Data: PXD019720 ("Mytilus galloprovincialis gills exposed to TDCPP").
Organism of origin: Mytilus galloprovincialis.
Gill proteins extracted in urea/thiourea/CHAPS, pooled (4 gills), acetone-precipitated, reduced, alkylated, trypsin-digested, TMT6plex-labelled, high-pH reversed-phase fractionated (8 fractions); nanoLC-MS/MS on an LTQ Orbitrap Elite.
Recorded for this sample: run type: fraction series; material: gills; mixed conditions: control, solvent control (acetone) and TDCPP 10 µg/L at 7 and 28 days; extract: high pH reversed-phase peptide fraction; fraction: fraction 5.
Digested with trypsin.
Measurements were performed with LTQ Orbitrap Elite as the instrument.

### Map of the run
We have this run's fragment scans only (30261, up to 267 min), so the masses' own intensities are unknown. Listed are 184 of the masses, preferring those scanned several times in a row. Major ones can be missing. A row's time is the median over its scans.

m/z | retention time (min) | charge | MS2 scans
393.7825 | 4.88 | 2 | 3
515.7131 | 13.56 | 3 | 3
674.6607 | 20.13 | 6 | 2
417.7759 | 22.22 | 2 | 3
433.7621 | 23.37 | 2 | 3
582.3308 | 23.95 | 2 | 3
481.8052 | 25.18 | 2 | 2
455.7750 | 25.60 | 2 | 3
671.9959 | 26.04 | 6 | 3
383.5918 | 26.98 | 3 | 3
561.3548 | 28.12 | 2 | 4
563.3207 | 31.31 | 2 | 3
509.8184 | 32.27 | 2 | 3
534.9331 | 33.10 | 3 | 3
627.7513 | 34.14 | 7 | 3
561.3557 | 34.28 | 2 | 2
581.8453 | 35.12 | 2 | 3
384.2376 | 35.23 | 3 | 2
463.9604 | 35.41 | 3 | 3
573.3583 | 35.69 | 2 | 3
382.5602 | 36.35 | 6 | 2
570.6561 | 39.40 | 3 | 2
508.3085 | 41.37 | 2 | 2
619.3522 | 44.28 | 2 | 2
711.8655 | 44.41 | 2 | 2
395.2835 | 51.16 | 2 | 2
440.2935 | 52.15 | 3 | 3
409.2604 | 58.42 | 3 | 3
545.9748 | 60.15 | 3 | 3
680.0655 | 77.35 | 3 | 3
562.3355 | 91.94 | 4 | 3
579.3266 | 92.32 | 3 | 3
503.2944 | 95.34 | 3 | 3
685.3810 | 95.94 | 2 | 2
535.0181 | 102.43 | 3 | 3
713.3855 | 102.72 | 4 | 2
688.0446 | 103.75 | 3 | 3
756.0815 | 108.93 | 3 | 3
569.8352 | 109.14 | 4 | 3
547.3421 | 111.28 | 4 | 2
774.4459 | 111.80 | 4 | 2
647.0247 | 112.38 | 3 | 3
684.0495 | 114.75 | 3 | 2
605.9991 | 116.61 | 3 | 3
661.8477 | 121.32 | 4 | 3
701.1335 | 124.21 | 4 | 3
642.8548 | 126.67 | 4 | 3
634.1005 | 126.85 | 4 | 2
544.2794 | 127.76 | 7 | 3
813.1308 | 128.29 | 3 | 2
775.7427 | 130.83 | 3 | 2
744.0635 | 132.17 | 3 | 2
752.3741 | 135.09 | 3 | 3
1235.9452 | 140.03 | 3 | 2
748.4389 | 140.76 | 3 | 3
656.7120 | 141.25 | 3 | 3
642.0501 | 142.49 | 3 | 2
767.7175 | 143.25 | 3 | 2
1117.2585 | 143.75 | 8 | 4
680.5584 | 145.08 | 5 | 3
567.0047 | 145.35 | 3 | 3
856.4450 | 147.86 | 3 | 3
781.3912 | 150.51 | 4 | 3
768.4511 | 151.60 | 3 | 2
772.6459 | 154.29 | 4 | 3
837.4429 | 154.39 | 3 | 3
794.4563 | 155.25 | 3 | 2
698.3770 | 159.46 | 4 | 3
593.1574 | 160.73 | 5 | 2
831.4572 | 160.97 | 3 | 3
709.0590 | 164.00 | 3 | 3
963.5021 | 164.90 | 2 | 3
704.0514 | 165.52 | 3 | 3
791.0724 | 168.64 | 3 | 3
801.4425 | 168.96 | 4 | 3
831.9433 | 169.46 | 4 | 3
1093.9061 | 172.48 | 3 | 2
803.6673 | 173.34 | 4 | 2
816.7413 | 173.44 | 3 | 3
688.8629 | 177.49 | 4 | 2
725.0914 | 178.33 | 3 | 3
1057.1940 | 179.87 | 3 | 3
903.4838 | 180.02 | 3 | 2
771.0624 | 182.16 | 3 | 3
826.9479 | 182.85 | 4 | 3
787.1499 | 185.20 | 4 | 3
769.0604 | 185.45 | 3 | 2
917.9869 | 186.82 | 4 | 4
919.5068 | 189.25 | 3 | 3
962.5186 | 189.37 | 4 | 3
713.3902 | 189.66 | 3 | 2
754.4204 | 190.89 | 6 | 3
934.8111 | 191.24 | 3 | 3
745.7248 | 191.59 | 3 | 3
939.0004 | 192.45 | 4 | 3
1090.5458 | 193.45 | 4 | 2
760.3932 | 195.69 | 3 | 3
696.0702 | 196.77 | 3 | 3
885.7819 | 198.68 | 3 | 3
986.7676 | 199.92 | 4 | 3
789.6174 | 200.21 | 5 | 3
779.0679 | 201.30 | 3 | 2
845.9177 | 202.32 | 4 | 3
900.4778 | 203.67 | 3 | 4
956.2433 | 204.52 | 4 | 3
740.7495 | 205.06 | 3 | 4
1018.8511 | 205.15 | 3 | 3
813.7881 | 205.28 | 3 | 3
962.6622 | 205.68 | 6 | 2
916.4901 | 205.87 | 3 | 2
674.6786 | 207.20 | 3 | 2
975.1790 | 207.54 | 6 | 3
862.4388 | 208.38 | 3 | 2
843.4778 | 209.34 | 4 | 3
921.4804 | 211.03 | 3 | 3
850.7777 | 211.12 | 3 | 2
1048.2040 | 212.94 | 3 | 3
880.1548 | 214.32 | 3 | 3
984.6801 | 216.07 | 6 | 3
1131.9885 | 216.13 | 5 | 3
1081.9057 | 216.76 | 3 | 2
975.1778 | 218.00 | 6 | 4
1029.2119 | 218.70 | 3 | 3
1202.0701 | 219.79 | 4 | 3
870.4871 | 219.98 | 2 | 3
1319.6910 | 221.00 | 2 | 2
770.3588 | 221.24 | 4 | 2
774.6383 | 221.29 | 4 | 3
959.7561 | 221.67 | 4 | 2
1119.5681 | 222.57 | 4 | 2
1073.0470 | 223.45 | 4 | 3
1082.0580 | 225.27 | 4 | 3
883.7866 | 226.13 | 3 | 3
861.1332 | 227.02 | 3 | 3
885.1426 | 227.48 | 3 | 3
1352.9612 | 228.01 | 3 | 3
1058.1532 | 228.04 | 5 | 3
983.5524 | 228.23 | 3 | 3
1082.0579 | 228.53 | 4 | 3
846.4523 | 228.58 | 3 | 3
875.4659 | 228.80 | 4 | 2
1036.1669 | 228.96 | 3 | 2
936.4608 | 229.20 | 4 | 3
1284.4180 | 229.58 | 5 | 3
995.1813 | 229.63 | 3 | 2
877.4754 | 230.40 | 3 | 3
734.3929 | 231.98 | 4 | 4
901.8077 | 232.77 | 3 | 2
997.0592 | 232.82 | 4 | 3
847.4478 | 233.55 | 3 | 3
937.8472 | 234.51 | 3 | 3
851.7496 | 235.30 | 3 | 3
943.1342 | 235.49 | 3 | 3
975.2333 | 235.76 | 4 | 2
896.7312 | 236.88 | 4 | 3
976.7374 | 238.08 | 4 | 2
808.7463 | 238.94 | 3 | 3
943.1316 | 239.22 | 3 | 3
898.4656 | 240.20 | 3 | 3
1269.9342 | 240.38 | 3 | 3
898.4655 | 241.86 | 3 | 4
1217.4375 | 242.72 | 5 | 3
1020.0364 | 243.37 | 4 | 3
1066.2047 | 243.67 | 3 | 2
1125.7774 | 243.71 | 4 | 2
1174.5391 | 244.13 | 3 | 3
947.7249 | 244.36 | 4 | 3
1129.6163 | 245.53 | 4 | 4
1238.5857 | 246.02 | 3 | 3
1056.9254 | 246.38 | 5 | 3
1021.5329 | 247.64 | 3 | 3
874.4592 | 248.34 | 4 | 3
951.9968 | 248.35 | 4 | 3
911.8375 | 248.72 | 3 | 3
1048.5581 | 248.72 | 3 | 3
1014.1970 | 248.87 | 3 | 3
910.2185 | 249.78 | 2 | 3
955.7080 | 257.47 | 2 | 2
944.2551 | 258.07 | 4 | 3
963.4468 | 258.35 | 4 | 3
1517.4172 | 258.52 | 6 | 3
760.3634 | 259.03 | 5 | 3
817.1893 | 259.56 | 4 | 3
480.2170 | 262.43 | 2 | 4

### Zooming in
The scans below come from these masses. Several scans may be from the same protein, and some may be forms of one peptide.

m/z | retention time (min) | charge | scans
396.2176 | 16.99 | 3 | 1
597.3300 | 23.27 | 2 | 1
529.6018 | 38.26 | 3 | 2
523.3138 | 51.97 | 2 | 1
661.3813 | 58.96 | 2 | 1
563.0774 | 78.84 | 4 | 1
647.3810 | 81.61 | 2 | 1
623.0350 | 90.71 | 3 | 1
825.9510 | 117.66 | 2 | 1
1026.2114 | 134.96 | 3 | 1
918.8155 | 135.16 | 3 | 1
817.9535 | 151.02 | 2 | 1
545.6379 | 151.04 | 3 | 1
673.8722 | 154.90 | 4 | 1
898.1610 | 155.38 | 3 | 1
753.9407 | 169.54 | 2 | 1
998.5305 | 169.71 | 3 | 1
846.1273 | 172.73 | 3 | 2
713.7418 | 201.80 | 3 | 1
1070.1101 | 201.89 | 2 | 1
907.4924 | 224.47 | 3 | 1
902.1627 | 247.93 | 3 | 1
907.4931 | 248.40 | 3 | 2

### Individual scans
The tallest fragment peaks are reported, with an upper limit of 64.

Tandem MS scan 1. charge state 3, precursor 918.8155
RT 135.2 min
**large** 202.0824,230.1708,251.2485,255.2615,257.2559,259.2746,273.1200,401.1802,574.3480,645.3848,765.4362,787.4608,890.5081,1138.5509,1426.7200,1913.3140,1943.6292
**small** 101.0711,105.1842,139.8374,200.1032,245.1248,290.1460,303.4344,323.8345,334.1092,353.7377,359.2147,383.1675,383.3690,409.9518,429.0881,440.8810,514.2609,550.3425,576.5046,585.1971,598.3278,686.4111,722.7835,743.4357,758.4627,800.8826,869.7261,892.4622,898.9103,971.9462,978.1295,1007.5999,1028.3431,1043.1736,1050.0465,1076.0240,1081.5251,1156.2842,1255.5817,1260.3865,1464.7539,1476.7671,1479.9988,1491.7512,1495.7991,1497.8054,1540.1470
Possible peptides: {"SGGAQLLSDMIVSK[TMT6plex]GGSGDSQK[TMT6plex]SS": 0.90}
From: Uncharacterized protein (MGAL_10B077567, A0A8B6HIV7)
Assigned peaks: 101.0711 -> Imm-Q; 202.0824 -> b3; 230.1708 -> intact tag; 245.1248 -> a4; 273.1200 -> b4; 383.1675 -> b5-18; 401.1802 -> b5; 514.2609 -> b6; 550.3425 -> y3; 765.4362 -> y5; 1081.5251 -> y9; 1138.5509 -> y10; 1495.7991 -> y11

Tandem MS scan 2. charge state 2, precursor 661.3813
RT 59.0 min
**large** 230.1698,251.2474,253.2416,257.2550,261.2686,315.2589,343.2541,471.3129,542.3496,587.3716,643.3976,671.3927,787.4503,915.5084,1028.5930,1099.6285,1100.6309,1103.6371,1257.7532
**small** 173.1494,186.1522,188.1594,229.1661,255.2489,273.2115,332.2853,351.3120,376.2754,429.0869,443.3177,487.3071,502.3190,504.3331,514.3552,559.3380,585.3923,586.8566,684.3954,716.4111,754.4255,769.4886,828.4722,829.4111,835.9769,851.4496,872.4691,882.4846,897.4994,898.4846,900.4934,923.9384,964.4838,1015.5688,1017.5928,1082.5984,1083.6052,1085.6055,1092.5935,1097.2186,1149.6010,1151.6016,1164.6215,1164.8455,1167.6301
Possible peptides: {"[TMT6plex]-IQAEM[Oxidation]QK[TMT6plex]": 0.98}
From: Uncharacterized protein (MGAL_10B077567, A0A8B6HIV7)
Assigned peaks: 230.1698 -> intact tag; 315.2589 -> a1; 343.2541 -> b1; 376.2754 -> y1; 443.3177 -> a2; 471.3129 -> b2; 487.3071 -> y2-17; 504.3331 -> y2; 514.3552 -> a3; 542.3496 -> b3; 587.3716 -> y3-64; 643.3976 -> a4; 671.3927 -> b4; 716.4111 -> y4-64; 754.4255 -> b5-64; 787.4503 -> y5-64; 851.4496 -> y5; 882.4846 -> b6-64; 915.5084 -> y6-64

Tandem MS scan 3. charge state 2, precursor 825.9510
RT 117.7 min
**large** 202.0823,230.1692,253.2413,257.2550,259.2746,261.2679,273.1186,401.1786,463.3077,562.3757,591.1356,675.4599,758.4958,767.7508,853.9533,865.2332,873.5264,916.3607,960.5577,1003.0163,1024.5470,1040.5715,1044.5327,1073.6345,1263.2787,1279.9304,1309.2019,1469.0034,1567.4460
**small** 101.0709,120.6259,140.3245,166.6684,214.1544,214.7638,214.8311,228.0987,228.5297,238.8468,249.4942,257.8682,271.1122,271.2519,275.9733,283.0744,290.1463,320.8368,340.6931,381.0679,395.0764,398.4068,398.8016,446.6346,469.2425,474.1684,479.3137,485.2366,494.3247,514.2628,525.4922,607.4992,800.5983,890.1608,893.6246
Relative to scan 1, this peptide measures about 1103.54 Da lighter. Shared peaks include that scan's b3, b4, b5 and b6.
Possible peptides: {"SGGAQLLSDM[Oxidation]IVSK[TMT6plex]": 0.99}
From: Uncharacterized protein (MGAL_10B077567, A0A8B6HIV7)
Assigned peaks: 101.0709 -> Imm-Q; 202.0823 -> b3; 230.1692 -> intact tag; 273.1186 -> b4; 401.1786 -> b5; 463.3077 -> y2; 514.2628 -> b6; 562.3757 -> y3; 675.4599 -> y4; 758.4958 -> y5-64; 873.5264 -> y6-64; 960.5577 -> y7-64; 1024.5470 -> y7; 1073.6345 -> y8-64

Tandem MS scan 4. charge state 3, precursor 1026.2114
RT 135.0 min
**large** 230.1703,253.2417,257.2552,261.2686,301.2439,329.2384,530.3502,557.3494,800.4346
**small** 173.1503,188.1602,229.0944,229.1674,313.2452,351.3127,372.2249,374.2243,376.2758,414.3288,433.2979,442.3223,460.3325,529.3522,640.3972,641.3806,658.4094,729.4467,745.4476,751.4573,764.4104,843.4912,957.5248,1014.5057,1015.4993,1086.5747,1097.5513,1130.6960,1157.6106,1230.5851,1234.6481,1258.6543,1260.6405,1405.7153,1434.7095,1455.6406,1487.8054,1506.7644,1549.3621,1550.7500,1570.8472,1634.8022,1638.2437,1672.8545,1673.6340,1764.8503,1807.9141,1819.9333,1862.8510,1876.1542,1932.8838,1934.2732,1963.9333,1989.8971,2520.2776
Possible peptides: {"[TMT6plex]-VIN[Deamidated]GADK[TMT6plex]YSYTFTAENNAQPGK[TMT6plex]": 0.99}
From: Uncharacterized protein (MGAL_10B077567, A0A8B6HIV7)
Assigned peaks: 229.0944 -> internal NN; 230.1703 -> intact tag; 301.2439 -> a1; 329.2384 -> b1; 376.2758 -> y1; 414.3288 -> a2; 433.2979 -> y2; 442.3223 -> b2; 529.3522 -> a3; 530.3502 -> y3; 557.3494 -> b3; 640.3972 -> y4-18; 641.3806 -> y4-17; 658.4094 -> y4; 729.4467 -> y5; 800.4346 -> b6; 843.4912 -> y6; 957.5248 -> y7; 1086.5747 -> y8; 1157.6106 -> y9; 1258.6543 -> y10; 1260.6405 -> y19^2+; 1405.7153 -> y11; 1506.7644 -> y12; 1570.8472 -> b10; 2520.2776 -> y19

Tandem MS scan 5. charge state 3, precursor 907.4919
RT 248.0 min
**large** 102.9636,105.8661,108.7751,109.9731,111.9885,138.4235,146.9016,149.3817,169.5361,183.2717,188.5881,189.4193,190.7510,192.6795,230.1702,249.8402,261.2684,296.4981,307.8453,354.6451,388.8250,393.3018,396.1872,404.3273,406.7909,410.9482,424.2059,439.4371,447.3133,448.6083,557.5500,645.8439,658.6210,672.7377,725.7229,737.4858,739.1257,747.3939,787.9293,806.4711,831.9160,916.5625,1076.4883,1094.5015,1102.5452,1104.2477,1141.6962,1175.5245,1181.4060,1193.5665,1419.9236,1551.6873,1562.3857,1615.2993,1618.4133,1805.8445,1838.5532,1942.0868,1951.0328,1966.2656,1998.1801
Possible peptides: {"[TMT6plex]-LQM[Oxidation]EMDTVLQELQILQDAK[TMT6plex]": 0.85}
From: Uncharacterized protein (MGAL_10B077567, A0A8B6HIV7)
Assigned peaks: 230.1702 -> intact tag; 447.3133 -> y2; 747.3939 -> b4; 916.5625 -> y6; 1076.4883 -> b7-18; 1094.5015 -> b7; 1193.5665 -> b8

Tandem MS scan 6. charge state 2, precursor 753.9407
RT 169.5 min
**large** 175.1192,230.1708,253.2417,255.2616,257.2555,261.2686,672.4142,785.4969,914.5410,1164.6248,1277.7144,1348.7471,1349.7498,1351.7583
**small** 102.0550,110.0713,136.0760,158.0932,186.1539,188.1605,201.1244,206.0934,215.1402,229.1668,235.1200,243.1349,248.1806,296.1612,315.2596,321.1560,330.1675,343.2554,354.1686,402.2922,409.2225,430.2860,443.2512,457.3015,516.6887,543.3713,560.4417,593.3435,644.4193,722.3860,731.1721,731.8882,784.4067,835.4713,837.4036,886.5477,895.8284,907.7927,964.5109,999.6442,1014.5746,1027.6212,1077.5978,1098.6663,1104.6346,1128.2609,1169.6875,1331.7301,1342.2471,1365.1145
Possible peptides: {"[TMT6plex]-LSLELEIAAYR": 0.99}
From: Uncharacterized protein (MGAL_10B077567, A0A8B6HIV7)
Assigned peaks: 102.0550 -> Imm-E; 136.0760 -> Imm-Y; 158.0932 -> y1-17; 175.1192 -> y1; 230.1708 -> intact tag; 315.2596 -> a1; 321.1560 -> y2-17; 330.1675 -> internal SLE; 343.2554 -> b1; 402.2922 -> a2; 409.2225 -> y3; 430.2860 -> b2; 443.2512 -> internal SLEL; 543.3713 -> b3; 593.3435 -> y5; 644.4193 -> a4; 672.4142 -> b4; 722.3860 -> y6; 785.4969 -> b5; 835.4713 -> y7; 886.5477 -> a6; 914.5410 -> b6; 964.5109 -> y8; 1027.6212 -> b7; 1077.5978 -> y9; 1098.6663 -> b8; 1164.6248 -> y10; 1169.6875 -> b9

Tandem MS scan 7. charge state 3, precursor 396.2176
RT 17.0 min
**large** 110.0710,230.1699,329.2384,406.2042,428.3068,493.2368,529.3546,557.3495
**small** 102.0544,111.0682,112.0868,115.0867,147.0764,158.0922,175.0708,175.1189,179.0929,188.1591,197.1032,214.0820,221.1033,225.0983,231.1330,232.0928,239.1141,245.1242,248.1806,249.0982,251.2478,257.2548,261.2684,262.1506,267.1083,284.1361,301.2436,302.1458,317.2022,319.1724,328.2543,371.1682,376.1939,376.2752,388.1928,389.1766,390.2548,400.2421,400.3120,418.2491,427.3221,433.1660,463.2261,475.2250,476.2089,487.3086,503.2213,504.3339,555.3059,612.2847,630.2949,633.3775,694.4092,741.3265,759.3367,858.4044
Possible peptides: {"[TMT6plex]-VVEHSSGSR": 0.99}
From: Uncharacterized protein (MGAL_10B077567, A0A8B6HIV7)
Assigned peaks: 102.0544 -> Imm-E; 110.0710 -> Imm-H; 112.0868 -> Imm-R-17; 147.0764 -> internal SS-28; 158.0922 -> y1-17; 175.0708 -> internal SS; 175.1189 -> y1; 197.1032 -> internal HS-28; 214.0820 -> internal SSG-18; 225.0983 -> internal HS; 230.1699 -> intact tag; 232.0928 -> internal SSG; 239.1141 -> internal EH-28; 245.1242 -> y2-17; 249.0982 -> internal EH-18; 262.1506 -> y2; 267.1083 -> internal EH; 301.2436 -> a1; 302.1458 -> y3-17; 319.1724 -> y3; 329.2384 -> b1; 371.1682 -> y7-18^2+; 388.1928 -> y4-18; 389.1766 -> y4-17; 400.3120 -> a2; 406.2042 -> y4; 428.3068 -> b2; 475.2250 -> y5-18; 476.2089 -> y5-17; 493.2368 -> y5; 529.3546 -> a3; 557.3495 -> b3; 612.2847 -> y6-18; 630.2949 -> y6; 694.4092 -> b4; 741.3265 -> y7-18; 759.3367 -> y7; 858.4044 -> y8

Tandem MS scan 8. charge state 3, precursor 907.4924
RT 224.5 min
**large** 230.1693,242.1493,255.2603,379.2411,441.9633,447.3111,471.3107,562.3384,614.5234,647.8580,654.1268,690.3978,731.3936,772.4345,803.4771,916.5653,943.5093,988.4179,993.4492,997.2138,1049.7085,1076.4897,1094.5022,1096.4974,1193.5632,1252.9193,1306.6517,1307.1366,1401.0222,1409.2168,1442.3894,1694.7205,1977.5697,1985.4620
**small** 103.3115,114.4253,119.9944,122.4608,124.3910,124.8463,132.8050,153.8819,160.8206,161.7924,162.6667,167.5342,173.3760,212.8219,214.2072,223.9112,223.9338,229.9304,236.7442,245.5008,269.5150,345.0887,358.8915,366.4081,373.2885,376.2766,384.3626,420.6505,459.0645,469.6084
Same precursor as scan 5, but 24 min earlier. A modification may sit on another residue here, which would move the fragments between the two sites. Shared peaks include that scan's b7, b8, y2 and y6.
Possible peptides: {"[TMT6plex]-LQMEM[Oxidation]DTVLQELQILQDAK[TMT6plex]": 0.98}
From: Uncharacterized protein (MGAL_10B077567, A0A8B6HIV7)
Assigned peaks: 230.1693 -> intact tag; 376.2766 -> y1; 447.3111 -> y2; 471.3107 -> b2; 562.3384 -> y3; 690.3978 -> y4; 731.3936 -> b4; 803.4771 -> y5; 916.5653 -> y6; 993.4492 -> b6; 1076.4897 -> b7-18; 1094.5022 -> b7; 1193.5632 -> b8; 1306.6517 -> b9

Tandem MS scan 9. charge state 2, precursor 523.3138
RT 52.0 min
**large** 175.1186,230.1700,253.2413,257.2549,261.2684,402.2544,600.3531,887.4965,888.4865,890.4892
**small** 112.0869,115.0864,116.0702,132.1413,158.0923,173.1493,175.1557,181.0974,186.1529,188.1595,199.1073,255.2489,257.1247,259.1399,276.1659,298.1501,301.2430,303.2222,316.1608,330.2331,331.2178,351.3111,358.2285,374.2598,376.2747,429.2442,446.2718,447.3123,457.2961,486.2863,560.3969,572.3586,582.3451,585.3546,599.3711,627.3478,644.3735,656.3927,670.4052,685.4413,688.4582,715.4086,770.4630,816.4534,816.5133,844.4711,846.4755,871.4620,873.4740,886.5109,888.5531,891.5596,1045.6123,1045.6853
Possible peptides: {"[TMT6plex]-TAPTIGTR": 0.99}
From: Uncharacterized protein (MGAL_10B077567, A0A8B6HIV7)
Assigned peaks: 112.0869 -> Imm-R-17; 158.0923 -> y1-17; 175.1186 -> y1; 230.1700 -> intact tag; 259.1399 -> y2-17; 276.1659 -> y2; 303.2222 -> a1; 316.1608 -> y3-17; 331.2178 -> b1; 374.2598 -> a2; 402.2544 -> b2; 429.2442 -> y4-17; 446.2718 -> y4; 572.3586 -> a4; 582.3451 -> b4-18; 600.3531 -> b4; 627.3478 -> y6-17; 644.3735 -> y6; 715.4086 -> y7; 770.4630 -> b6; 1045.6123 -> precursor

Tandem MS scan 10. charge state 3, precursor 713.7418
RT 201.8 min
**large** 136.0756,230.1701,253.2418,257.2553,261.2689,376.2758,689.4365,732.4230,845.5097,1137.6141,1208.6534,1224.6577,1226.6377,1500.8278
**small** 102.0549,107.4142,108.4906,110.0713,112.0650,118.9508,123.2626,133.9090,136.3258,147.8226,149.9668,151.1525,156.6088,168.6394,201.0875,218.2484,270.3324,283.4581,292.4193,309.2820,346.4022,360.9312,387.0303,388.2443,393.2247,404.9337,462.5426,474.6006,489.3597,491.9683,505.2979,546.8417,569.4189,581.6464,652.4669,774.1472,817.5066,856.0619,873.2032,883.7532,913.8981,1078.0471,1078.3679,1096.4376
Possible peptides: {"[TMT6plex]-FQINIYEAEIAELK[TMT6plex]": 0.99}
From: Uncharacterized protein (MGAL_10B077567, A0A8B6HIV7)
Assigned peaks: 102.0549 -> Imm-E; 136.0756 -> Imm-Y; 230.1701 -> intact tag; 376.2758 -> y1; 489.3597 -> y2; 505.2979 -> b2; 689.4365 -> y4; 732.4230 -> b4; 845.5097 -> b5; 1137.6141 -> b7; 1208.6534 -> b8

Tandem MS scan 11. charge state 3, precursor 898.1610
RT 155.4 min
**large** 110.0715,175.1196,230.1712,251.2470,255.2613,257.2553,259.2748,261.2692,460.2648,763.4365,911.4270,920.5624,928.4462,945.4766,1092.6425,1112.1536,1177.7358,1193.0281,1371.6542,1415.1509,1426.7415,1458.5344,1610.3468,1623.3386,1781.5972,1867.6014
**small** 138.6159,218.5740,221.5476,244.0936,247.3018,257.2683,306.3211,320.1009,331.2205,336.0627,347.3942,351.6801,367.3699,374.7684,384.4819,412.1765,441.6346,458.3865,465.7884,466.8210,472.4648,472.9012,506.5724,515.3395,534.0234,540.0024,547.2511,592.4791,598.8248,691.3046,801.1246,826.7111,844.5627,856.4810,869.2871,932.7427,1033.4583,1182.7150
Possible peptides: {"[TMT6plex]-AK[TMT6plex]FDATLVSLQDQLEDERR": 0.90}
From: Uncharacterized protein (MGAL_10B077567, A0A8B6HIV7)
Assigned peaks: 175.1196 -> y1; 230.1712 -> intact tag; 331.2205 -> y2; 460.2648 -> y3; 920.5624 -> b4; 928.4462 -> y7-17; 945.4766 -> y7; 1092.6425 -> b6; 1371.6542 -> y11-17

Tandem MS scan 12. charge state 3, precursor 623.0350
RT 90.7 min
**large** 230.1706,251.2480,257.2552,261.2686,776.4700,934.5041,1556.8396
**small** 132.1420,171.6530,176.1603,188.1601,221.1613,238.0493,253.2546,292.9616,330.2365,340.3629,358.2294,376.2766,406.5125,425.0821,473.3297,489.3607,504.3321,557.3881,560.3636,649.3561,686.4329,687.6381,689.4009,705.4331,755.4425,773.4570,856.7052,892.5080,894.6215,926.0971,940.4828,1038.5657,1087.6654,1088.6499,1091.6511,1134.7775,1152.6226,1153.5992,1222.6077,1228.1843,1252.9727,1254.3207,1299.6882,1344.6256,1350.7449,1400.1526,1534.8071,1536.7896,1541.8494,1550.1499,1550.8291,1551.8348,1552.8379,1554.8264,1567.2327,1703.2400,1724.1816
Possible peptides: {"[TMT6plex]-QK[TMT6plex]NFDASEIK[TMT6plex]": 0.90}
From: Uncharacterized protein (MGAL_10B077567, A0A8B6HIV7)
Assigned peaks: 230.1706 -> intact tag; 330.2365 -> a1; 358.2294 -> b1; 376.2766 -> y1; 489.3607 -> y2; 705.4331 -> y4; 755.4425 -> y9^2+; 776.4700 -> y5; 1038.5657 -> y7; 1152.6226 -> y8

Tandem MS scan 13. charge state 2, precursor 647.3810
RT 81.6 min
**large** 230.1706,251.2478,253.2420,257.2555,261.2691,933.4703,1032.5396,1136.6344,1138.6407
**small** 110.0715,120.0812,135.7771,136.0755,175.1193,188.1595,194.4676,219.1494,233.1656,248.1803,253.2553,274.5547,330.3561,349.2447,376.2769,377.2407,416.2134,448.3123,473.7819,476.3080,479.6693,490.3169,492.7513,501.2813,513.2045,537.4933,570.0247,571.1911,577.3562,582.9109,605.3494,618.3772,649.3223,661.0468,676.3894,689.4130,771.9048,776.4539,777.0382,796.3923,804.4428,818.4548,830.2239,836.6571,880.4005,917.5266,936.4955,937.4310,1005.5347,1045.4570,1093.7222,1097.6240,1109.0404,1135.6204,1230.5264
Possible peptides: {"[TMT6plex]-FVEAQNK[TMT6plex]": 0.99}
From: Uncharacterized protein (MGAL_10B077567, A0A8B6HIV7)
Assigned peaks: 120.0812 -> Imm-F; 230.1706 -> intact tag; 349.2447 -> a1; 376.2769 -> y1; 377.2407 -> b1; 448.3123 -> a2; 476.3080 -> b2; 490.3169 -> y2; 577.3562 -> a3; 605.3494 -> b3; 618.3772 -> y3; 676.3894 -> b4; 689.4130 -> y4; 776.4539 -> a5; 804.4428 -> b5; 818.4548 -> y5; 917.5266 -> y6

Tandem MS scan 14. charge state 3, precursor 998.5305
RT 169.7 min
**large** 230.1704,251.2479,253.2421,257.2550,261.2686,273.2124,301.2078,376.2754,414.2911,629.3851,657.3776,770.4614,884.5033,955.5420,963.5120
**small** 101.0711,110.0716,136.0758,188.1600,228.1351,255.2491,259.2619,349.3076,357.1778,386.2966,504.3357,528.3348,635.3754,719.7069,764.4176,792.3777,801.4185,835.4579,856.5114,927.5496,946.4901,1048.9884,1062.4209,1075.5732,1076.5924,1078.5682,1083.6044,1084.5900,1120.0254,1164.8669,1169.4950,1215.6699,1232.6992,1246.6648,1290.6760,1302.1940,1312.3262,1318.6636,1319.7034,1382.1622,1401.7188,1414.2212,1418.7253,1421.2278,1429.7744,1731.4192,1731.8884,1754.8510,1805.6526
Possible peptides: {"[TMT6plex]-AINELNAQYATEVDRIQAEMQK[TMT6plex]": 0.99}
From: Uncharacterized protein (MGAL_10B077567, A0A8B6HIV7)
Assigned peaks: 101.0711 -> Imm-Q; 136.0758 -> Imm-Y; 230.1704 -> intact tag; 273.2124 -> a1; 301.2078 -> b1; 357.1778 -> internal INE; 376.2754 -> y1; 386.2966 -> a2; 414.2911 -> b2; 504.3357 -> y2; 528.3348 -> b3; 629.3851 -> a4; 635.3754 -> y3; 657.3776 -> b4; 764.4176 -> y4; 770.4614 -> b5; 835.4579 -> y5; 856.5114 -> a6; 884.5033 -> b6; 927.5496 -> a7; 946.4901 -> y6-17; 955.5420 -> b7; 963.5120 -> y6; 1076.5924 -> y7; 1083.6044 -> b8; 1215.6699 -> y8-17; 1232.6992 -> y8; 1246.6648 -> b9; 1401.7188 -> b11-17; 1429.7744 -> y10-17

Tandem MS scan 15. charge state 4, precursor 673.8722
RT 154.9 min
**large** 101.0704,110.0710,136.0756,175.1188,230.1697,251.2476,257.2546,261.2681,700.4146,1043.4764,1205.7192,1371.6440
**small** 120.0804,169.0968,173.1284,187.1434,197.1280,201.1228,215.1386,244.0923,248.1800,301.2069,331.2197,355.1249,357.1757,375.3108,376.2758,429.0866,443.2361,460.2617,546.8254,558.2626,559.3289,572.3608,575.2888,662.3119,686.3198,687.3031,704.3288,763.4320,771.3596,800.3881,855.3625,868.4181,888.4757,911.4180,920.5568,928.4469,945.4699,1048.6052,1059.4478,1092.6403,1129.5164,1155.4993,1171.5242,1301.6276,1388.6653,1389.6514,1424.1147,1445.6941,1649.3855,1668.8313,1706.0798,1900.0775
Same neutral mass as scan 11, at another charge and at about the same time. Recurring here: that scan's b4, b6, y1, y2, y3 and y7.
Possible peptides: {"[TMT6plex]-AK[TMT6plex]FDATLVSLQDQLEDERR": 0.99}
From: Uncharacterized protein (MGAL_10B077567, A0A8B6HIV7)
Assigned peaks: 101.0704 -> Imm-Q; 120.0804 -> Imm-F; 175.1188 -> y1; 230.1697 -> intact tag; 301.2069 -> b1; 331.2197 -> y2; 357.1757 -> internal LQD; 443.2361 -> y3-17; 460.2617 -> y3; 546.8254 -> b6^2+; 558.2626 -> y4-17; 575.2888 -> y4; 686.3198 -> y5-18; 687.3031 -> y5-17; 704.3288 -> y5; 800.3881 -> y6-17; 920.5568 -> b4; 928.4469 -> y7-17; 945.4699 -> y7; 1043.4764 -> y8-17; 1092.6403 -> b6; 1171.5242 -> y9-17; 1205.7192 -> b7; 1301.6276 -> y10; 1371.6440 -> y11-17; 1388.6653 -> y11

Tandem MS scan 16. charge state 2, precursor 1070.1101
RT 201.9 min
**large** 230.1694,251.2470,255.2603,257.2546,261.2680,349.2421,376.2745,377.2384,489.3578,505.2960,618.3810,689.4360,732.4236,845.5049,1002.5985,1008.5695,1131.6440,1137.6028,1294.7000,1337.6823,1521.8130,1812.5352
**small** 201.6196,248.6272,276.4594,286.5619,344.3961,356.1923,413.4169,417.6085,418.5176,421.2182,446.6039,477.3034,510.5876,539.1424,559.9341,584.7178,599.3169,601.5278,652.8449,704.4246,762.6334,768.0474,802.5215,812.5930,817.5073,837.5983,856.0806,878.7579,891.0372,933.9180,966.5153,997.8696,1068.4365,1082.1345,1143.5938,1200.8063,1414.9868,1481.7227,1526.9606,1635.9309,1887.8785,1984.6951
The same neutral mass as scan 10, in a different charge state and at about the same time. Shared peaks include that scan's b2, b4, b5, b7, y1, y2 and y4.
Possible peptides: {"[TMT6plex]-FQINIYEAEIAELK[TMT6plex]": 0.99}
From: Uncharacterized protein (MGAL_10B077567, A0A8B6HIV7)
Assigned peaks: 230.1694 -> intact tag; 349.2421 -> a1; 356.1923 -> internal QIN; 376.2745 -> y1; 377.2384 -> b1; 477.3034 -> a2; 489.3578 -> y2; 505.2960 -> b2; 618.3810 -> b3; 689.4360 -> y4; 704.4246 -> a4; 732.4236 -> b4; 802.5215 -> y5; 817.5073 -> a5; 845.5049 -> b5; 1002.5985 -> y7; 1008.5695 -> b6; 1131.6440 -> y8; 1137.6028 -> b7; 1294.7000 -> y9; 1337.6823 -> b9; 1521.8130 -> b11

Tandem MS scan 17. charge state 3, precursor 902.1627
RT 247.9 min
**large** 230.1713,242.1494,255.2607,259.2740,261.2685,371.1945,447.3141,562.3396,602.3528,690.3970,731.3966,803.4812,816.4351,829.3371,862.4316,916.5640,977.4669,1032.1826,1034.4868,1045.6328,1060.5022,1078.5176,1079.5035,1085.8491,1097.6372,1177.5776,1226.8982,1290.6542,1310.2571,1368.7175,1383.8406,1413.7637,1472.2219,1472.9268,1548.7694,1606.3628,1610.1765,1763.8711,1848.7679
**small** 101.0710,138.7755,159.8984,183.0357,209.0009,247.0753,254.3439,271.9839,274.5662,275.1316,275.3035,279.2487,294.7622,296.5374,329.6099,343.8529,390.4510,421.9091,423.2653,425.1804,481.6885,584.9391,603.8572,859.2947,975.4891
Against scan 5, this peptide measures about 15.99 Da lighter. The peaks in common include scan 5's y2 and y6. Moved by the same mass: scan 5's b4 to 731.3966, b7 to 1078.5176, b8 to 1177.5776.
Possible peptides: {"[TMT6plex]-LQMEMDTVLQELQILQDAK[TMT6plex]": 0.99}
From: Uncharacterized protein (MGAL_10B077567, A0A8B6HIV7)
Assigned peaks: 101.0710 -> Imm-Q; 230.1713 -> intact tag; 242.1494 -> internal LQ; 247.0753 -> internal MD; 371.1945 -> internal LQE; 447.3141 -> y2; 562.3396 -> y3; 602.3528 -> b3; 690.3970 -> y4; 731.3966 -> b4; 803.4812 -> y5; 862.4316 -> b5; 916.5640 -> y6; 977.4669 -> b6; 1060.5022 -> b7-18; 1078.5176 -> b7; 1177.5776 -> b8; 1290.6542 -> b9

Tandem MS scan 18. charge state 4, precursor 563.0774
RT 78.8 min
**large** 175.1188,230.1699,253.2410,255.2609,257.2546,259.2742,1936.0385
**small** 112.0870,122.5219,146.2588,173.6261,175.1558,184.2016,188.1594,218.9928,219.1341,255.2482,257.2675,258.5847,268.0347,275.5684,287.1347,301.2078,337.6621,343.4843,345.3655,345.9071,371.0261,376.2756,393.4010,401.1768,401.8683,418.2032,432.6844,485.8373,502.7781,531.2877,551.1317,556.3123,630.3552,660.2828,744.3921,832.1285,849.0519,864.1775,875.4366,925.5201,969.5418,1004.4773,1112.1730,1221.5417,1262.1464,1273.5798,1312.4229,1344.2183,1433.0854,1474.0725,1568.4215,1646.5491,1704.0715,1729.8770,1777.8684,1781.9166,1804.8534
Possible peptides: {"[TMT6plex]-AK[TMT6plex]EK[TMT6plex]TEMNVLNER": 0.90}
From: Uncharacterized protein (MGAL_10B077567, A0A8B6HIV7)
Assigned peaks: 112.0870 -> Imm-R-17; 175.1188 -> y1; 230.1699 -> intact tag; 287.1347 -> y2-17; 301.2078 -> b1; 401.1768 -> y3-17; 418.2032 -> y3; 531.2877 -> y4; 630.3552 -> y5; 744.3921 -> y6; 875.4366 -> y7; 1004.4773 -> y8

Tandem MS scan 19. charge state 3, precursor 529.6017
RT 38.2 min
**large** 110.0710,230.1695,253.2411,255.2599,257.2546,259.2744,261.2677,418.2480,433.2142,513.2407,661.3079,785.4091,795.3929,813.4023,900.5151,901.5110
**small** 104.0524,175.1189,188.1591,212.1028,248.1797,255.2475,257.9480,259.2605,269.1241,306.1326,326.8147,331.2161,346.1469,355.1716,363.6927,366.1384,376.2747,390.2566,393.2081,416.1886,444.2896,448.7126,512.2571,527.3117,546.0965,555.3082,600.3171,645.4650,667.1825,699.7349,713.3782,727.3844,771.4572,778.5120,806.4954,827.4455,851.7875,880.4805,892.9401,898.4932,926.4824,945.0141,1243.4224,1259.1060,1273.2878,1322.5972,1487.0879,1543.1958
Possible peptides: {"[TMT6plex]-TSHGGGSIMPGGGSR": 0.99}
From: Uncharacterized protein (MGAL_10B077567, A0A8B6HIV7)
Assigned peaks: 104.0524 -> Imm-M; 110.0710 -> Imm-H; 175.1189 -> y1; 212.1028 -> internal PGG; 230.1695 -> intact tag; 269.1241 -> internal PGGG; 331.2161 -> b1; 363.6927 -> b6^2+; 390.2566 -> a2; 416.1886 -> y5-17; 418.2480 -> b2; 433.2142 -> y5; 512.2571 -> y6-18; 513.2407 -> y6-17; 527.3117 -> a3; 555.3082 -> b3; 661.3079 -> y7; 785.4091 -> a7; 795.3929 -> b7-18; 813.4023 -> b7; 898.4932 -> a8; 926.4824 -> b8

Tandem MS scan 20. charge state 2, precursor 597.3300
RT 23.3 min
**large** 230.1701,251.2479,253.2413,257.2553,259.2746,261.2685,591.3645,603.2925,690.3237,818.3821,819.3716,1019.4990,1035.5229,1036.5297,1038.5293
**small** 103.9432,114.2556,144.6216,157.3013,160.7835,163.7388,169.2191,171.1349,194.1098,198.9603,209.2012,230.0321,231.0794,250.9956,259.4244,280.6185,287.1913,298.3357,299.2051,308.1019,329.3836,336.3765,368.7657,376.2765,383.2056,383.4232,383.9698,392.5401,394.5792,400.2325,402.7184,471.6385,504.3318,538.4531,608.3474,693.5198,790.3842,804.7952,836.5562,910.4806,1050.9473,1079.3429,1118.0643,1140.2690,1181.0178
Possible peptides: {"[TMT6plex]-GGSGDSQK[TMT6plex]": 0.90}
From: Uncharacterized protein (MGAL_10B077567, A0A8B6HIV7)
Assigned peaks: 230.1701 -> intact tag; 287.1913 -> b1; 376.2765 -> y1; 504.3318 -> y2; 591.3645 -> y3; 603.2925 -> b5; 690.3237 -> b6; 790.3842 -> a7; 818.3821 -> b7

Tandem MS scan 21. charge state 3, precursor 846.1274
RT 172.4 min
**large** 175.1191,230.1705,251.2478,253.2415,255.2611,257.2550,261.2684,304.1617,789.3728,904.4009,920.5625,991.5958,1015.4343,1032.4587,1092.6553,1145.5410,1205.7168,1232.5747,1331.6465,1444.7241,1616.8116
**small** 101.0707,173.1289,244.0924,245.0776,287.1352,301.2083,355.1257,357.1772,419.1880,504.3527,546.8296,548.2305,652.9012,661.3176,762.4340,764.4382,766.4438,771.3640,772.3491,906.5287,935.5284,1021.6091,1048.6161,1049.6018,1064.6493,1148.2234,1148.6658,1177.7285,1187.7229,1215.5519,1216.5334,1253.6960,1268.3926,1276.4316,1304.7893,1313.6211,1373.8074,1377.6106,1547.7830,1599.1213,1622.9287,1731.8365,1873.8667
Against scan 15, the neutral mass is about 156.10 Da lighter. Shared peaks include scan 15's b1, b4, b6, b6^2+, b7 and y1. Moved by the same mass: that scan's y3 to 304.1617 (y2 here), y4 to 419.1880 (y3 here), y5 to 548.2305 (y4 here), y7 to 789.3728 (y6 here), y10 to 1145.5410 (y9 here).
Possible peptides: {"[TMT6plex]-AK[TMT6plex]FDATLVSLQDQLEDER": 0.99}
From: Uncharacterized protein (MGAL_10B077567, A0A8B6HIV7)
Assigned peaks: 101.0707 -> Imm-Q; 175.1191 -> y1; 230.1705 -> intact tag; 244.0924 -> internal QD; 245.0776 -> internal ED; 287.1352 -> y2-17; 301.2083 -> b1; 304.1617 -> y2; 357.1772 -> internal LQD; 419.1880 -> y3; 546.8296 -> b6^2+; 548.2305 -> y4; 652.9012 -> b8^2+; 661.3176 -> y5; 771.3640 -> y6-18; 772.3491 -> y6-17; 789.3728 -> y6; 904.4009 -> y7; 920.5625 -> b4; 991.5958 -> b5; 1015.4343 -> y8-17; 1032.4587 -> y8; 1064.6493 -> a6; 1092.6553 -> b6; 1145.5410 -> y9; 1177.7285 -> a7; 1187.7229 -> b7-18; 1205.7168 -> b7; 1215.5519 -> y10-17; 1232.5747 -> y10; 1304.7893 -> b8; 1313.6211 -> y11-18; 1331.6465 -> y11; 1373.8074 -> b9-18; 1444.7241 -> y12; 1616.8116 -> y14; 1731.8365 -> y15

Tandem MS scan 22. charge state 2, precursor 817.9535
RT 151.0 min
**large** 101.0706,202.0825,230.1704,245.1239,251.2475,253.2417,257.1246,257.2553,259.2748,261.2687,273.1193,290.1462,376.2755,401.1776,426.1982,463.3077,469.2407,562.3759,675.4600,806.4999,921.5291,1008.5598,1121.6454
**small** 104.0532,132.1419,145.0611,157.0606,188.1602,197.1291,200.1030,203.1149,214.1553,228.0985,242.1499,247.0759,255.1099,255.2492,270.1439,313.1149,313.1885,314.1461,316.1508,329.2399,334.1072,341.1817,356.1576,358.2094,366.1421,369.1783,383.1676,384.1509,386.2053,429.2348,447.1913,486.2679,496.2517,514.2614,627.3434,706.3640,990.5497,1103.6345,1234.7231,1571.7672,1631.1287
Against scan 3, the neutral mass is about 16.00 Da lighter. Recurring here: scan 3's b3, b4, b5, b6, y2, y3 and y4. Shifted by that mass: scan 3's y7 to 1008.5598.
Possible peptides: {"SGGAQLLSDMIVSK[TMT6plex]": 0.99}
From: Uncharacterized protein (MGAL_10B077567, A0A8B6HIV7)
Assigned peaks: 101.0706 -> Imm-Q; 104.0532 -> Imm-M; 145.0611 -> b2; 200.1030 -> internal AQ; 202.0825 -> b3; 214.1553 -> internal QL-28; 230.1704 -> intact tag; 242.1499 -> internal QL; 245.1239 -> a4; 247.0759 -> internal DM; 255.1099 -> b4-18; 257.1246 -> internal GAQ; 273.1193 -> b4; 313.1885 -> internal AQL; 314.1461 -> internal GGAQ; 316.1508 -> internal LSD; 334.1072 -> internal SDM; 376.2755 -> y1; 383.1676 -> b5-18; 384.1509 -> b5-17; 401.1776 -> b5; 429.2348 -> internal LLSD; 447.1913 -> internal LSDM; 463.3077 -> y2; 486.2679 -> a6; 496.2517 -> b6-18; 514.2614 -> b6; 562.3759 -> y3; 627.3434 -> b7; 675.4600 -> y4; 806.4999 -> y5; 921.5291 -> y6; 990.5497 -> y7-18; 1008.5598 -> y7; 1103.6345 -> y8-18; 1121.6454 -> y8; 1234.7231 -> y9

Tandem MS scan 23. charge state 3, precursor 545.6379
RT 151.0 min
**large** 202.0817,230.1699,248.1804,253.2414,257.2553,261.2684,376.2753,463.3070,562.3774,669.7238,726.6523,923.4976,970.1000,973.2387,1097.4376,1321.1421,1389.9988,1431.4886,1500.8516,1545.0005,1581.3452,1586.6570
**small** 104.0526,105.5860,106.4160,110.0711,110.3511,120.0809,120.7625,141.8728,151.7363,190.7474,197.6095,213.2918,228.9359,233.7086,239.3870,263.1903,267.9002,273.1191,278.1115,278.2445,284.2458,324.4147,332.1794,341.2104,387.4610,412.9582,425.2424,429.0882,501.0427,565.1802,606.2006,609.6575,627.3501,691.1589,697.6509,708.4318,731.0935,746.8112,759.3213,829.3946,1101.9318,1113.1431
The same neutral mass as scan 22, in a different charge state and at about the same time. The peaks in common include that scan's b3, b4, b7, y1, y2 and y3.
Possible peptides: {"SGGAQLLSDMIVSK[TMT6plex]": 0.99}
From: Uncharacterized protein (MGAL_10B077567, A0A8B6HIV7)
Assigned peaks: 104.0526 -> Imm-M; 202.0817 -> b3; 230.1699 -> intact tag; 273.1191 -> b4; 376.2753 -> y1; 463.3070 -> y2; 562.3774 -> y3; 627.3501 -> b7; 829.3946 -> b9

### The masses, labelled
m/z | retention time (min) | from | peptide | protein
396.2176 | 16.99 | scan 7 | [TMT6plex]-VVEHSSGSR | Uncharacterized protein (A0A8B6HIV7)
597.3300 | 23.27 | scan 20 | [TMT6plex]-GGSGDSQK[TMT6plex] | Uncharacterized protein (A0A8B6HIV7)
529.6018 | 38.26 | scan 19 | [TMT6plex]-TSHGGGSIMPGGGSR | Uncharacterized protein (A0A8B6HIV7)
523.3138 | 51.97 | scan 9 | [TMT6plex]-TAPTIGTR | Uncharacterized protein (A0A8B6HIV7)
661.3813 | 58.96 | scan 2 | [TMT6plex]-IQAEM[Oxidation]QK[TMT6plex] | Uncharacterized protein (A0A8B6HIV7)
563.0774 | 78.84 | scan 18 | [TMT6plex]-AK[TMT6plex]EK[TMT6plex]TEMNVLNER | Uncharacterized protein (A0A8B6HIV7)
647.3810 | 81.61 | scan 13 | [TMT6plex]-FVEAQNK[TMT6plex] | Uncharacterized protein (A0A8B6HIV7)
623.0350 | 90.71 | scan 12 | [TMT6plex]-QK[TMT6plex]NFDASEIK[TMT6plex] | Uncharacterized protein (A0A8B6HIV7)
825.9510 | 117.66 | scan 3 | SGGAQLLSDM[Oxidation]IVSK[TMT6plex] | Uncharacterized protein (A0A8B6HIV7)
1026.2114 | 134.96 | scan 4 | [TMT6plex]-VIN[Deamidated]GADK[TMT6plex]YSYTFTAENNAQPGK[TMT6plex] | Uncharacterized protein (A0A8B6HIV7)
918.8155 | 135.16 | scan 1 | SGGAQLLSDMIVSK[TMT6plex]GGSGDSQK[TMT6plex]SS | Uncharacterized protein (A0A8B6HIV7)
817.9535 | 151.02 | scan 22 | SGGAQLLSDMIVSK[TMT6plex] | Uncharacterized protein (A0A8B6HIV7)
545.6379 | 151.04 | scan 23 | SGGAQLLSDMIVSK[TMT6plex] | Uncharacterized protein (A0A8B6HIV7)
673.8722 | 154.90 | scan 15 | [TMT6plex]-AK[TMT6plex]FDATLVSLQDQLEDERR | Uncharacterized protein (A0A8B6HIV7)
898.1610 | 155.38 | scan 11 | [TMT6plex]-AK[TMT6plex]FDATLVSLQDQLEDERR | Uncharacterized protein (A0A8B6HIV7)
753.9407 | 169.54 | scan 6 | [TMT6plex]-LSLELEIAAYR | Uncharacterized protein (A0A8B6HIV7)
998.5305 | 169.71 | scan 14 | [TMT6plex]-AINELNAQYATEVDRIQAEMQK[TMT6plex] | Uncharacterized protein (A0A8B6HIV7)
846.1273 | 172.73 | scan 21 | [TMT6plex]-AK[TMT6plex]FDATLVSLQDQLEDER | Uncharacterized protein (A0A8B6HIV7)
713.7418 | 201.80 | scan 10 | [TMT6plex]-FQINIYEAEIAELK[TMT6plex] | Uncharacterized protein (A0A8B6HIV7)
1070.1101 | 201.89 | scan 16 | [TMT6plex]-FQINIYEAEIAELK[TMT6plex] | Uncharacterized protein (A0A8B6HIV7)
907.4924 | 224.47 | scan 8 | [TMT6plex]-LQMEM[Oxidation]DTVLQELQILQDAK[TMT6plex] | Uncharacterized protein (A0A8B6HIV7)
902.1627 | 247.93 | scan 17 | [TMT6plex]-LQMEMDTVLQELQILQDAK[TMT6plex] | Uncharacterized protein (A0A8B6HIV7)
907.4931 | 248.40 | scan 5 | [TMT6plex]-LQM[Oxidation]EMDTVLQELQILQDAK[TMT6plex] | Uncharacterized protein (A0A8B6HIV7)

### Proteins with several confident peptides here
- Scans 1, 2, 3, 4, 5, 6, 7, 8, 9, 10, 11, 12, 13, 14, 15, 16, 17, 18, 19, 20, 21, 22 and 23: 17 peptides of Uncharacterized protein (MGAL_10B077567, A0A8B6HIV7). These scans cover residues 14-21, 28-42, 79-91, 101-107, 119-128, 150-168, 256-269, 291-312, 395-424, 437-469 and 519-540 of its 590 residues.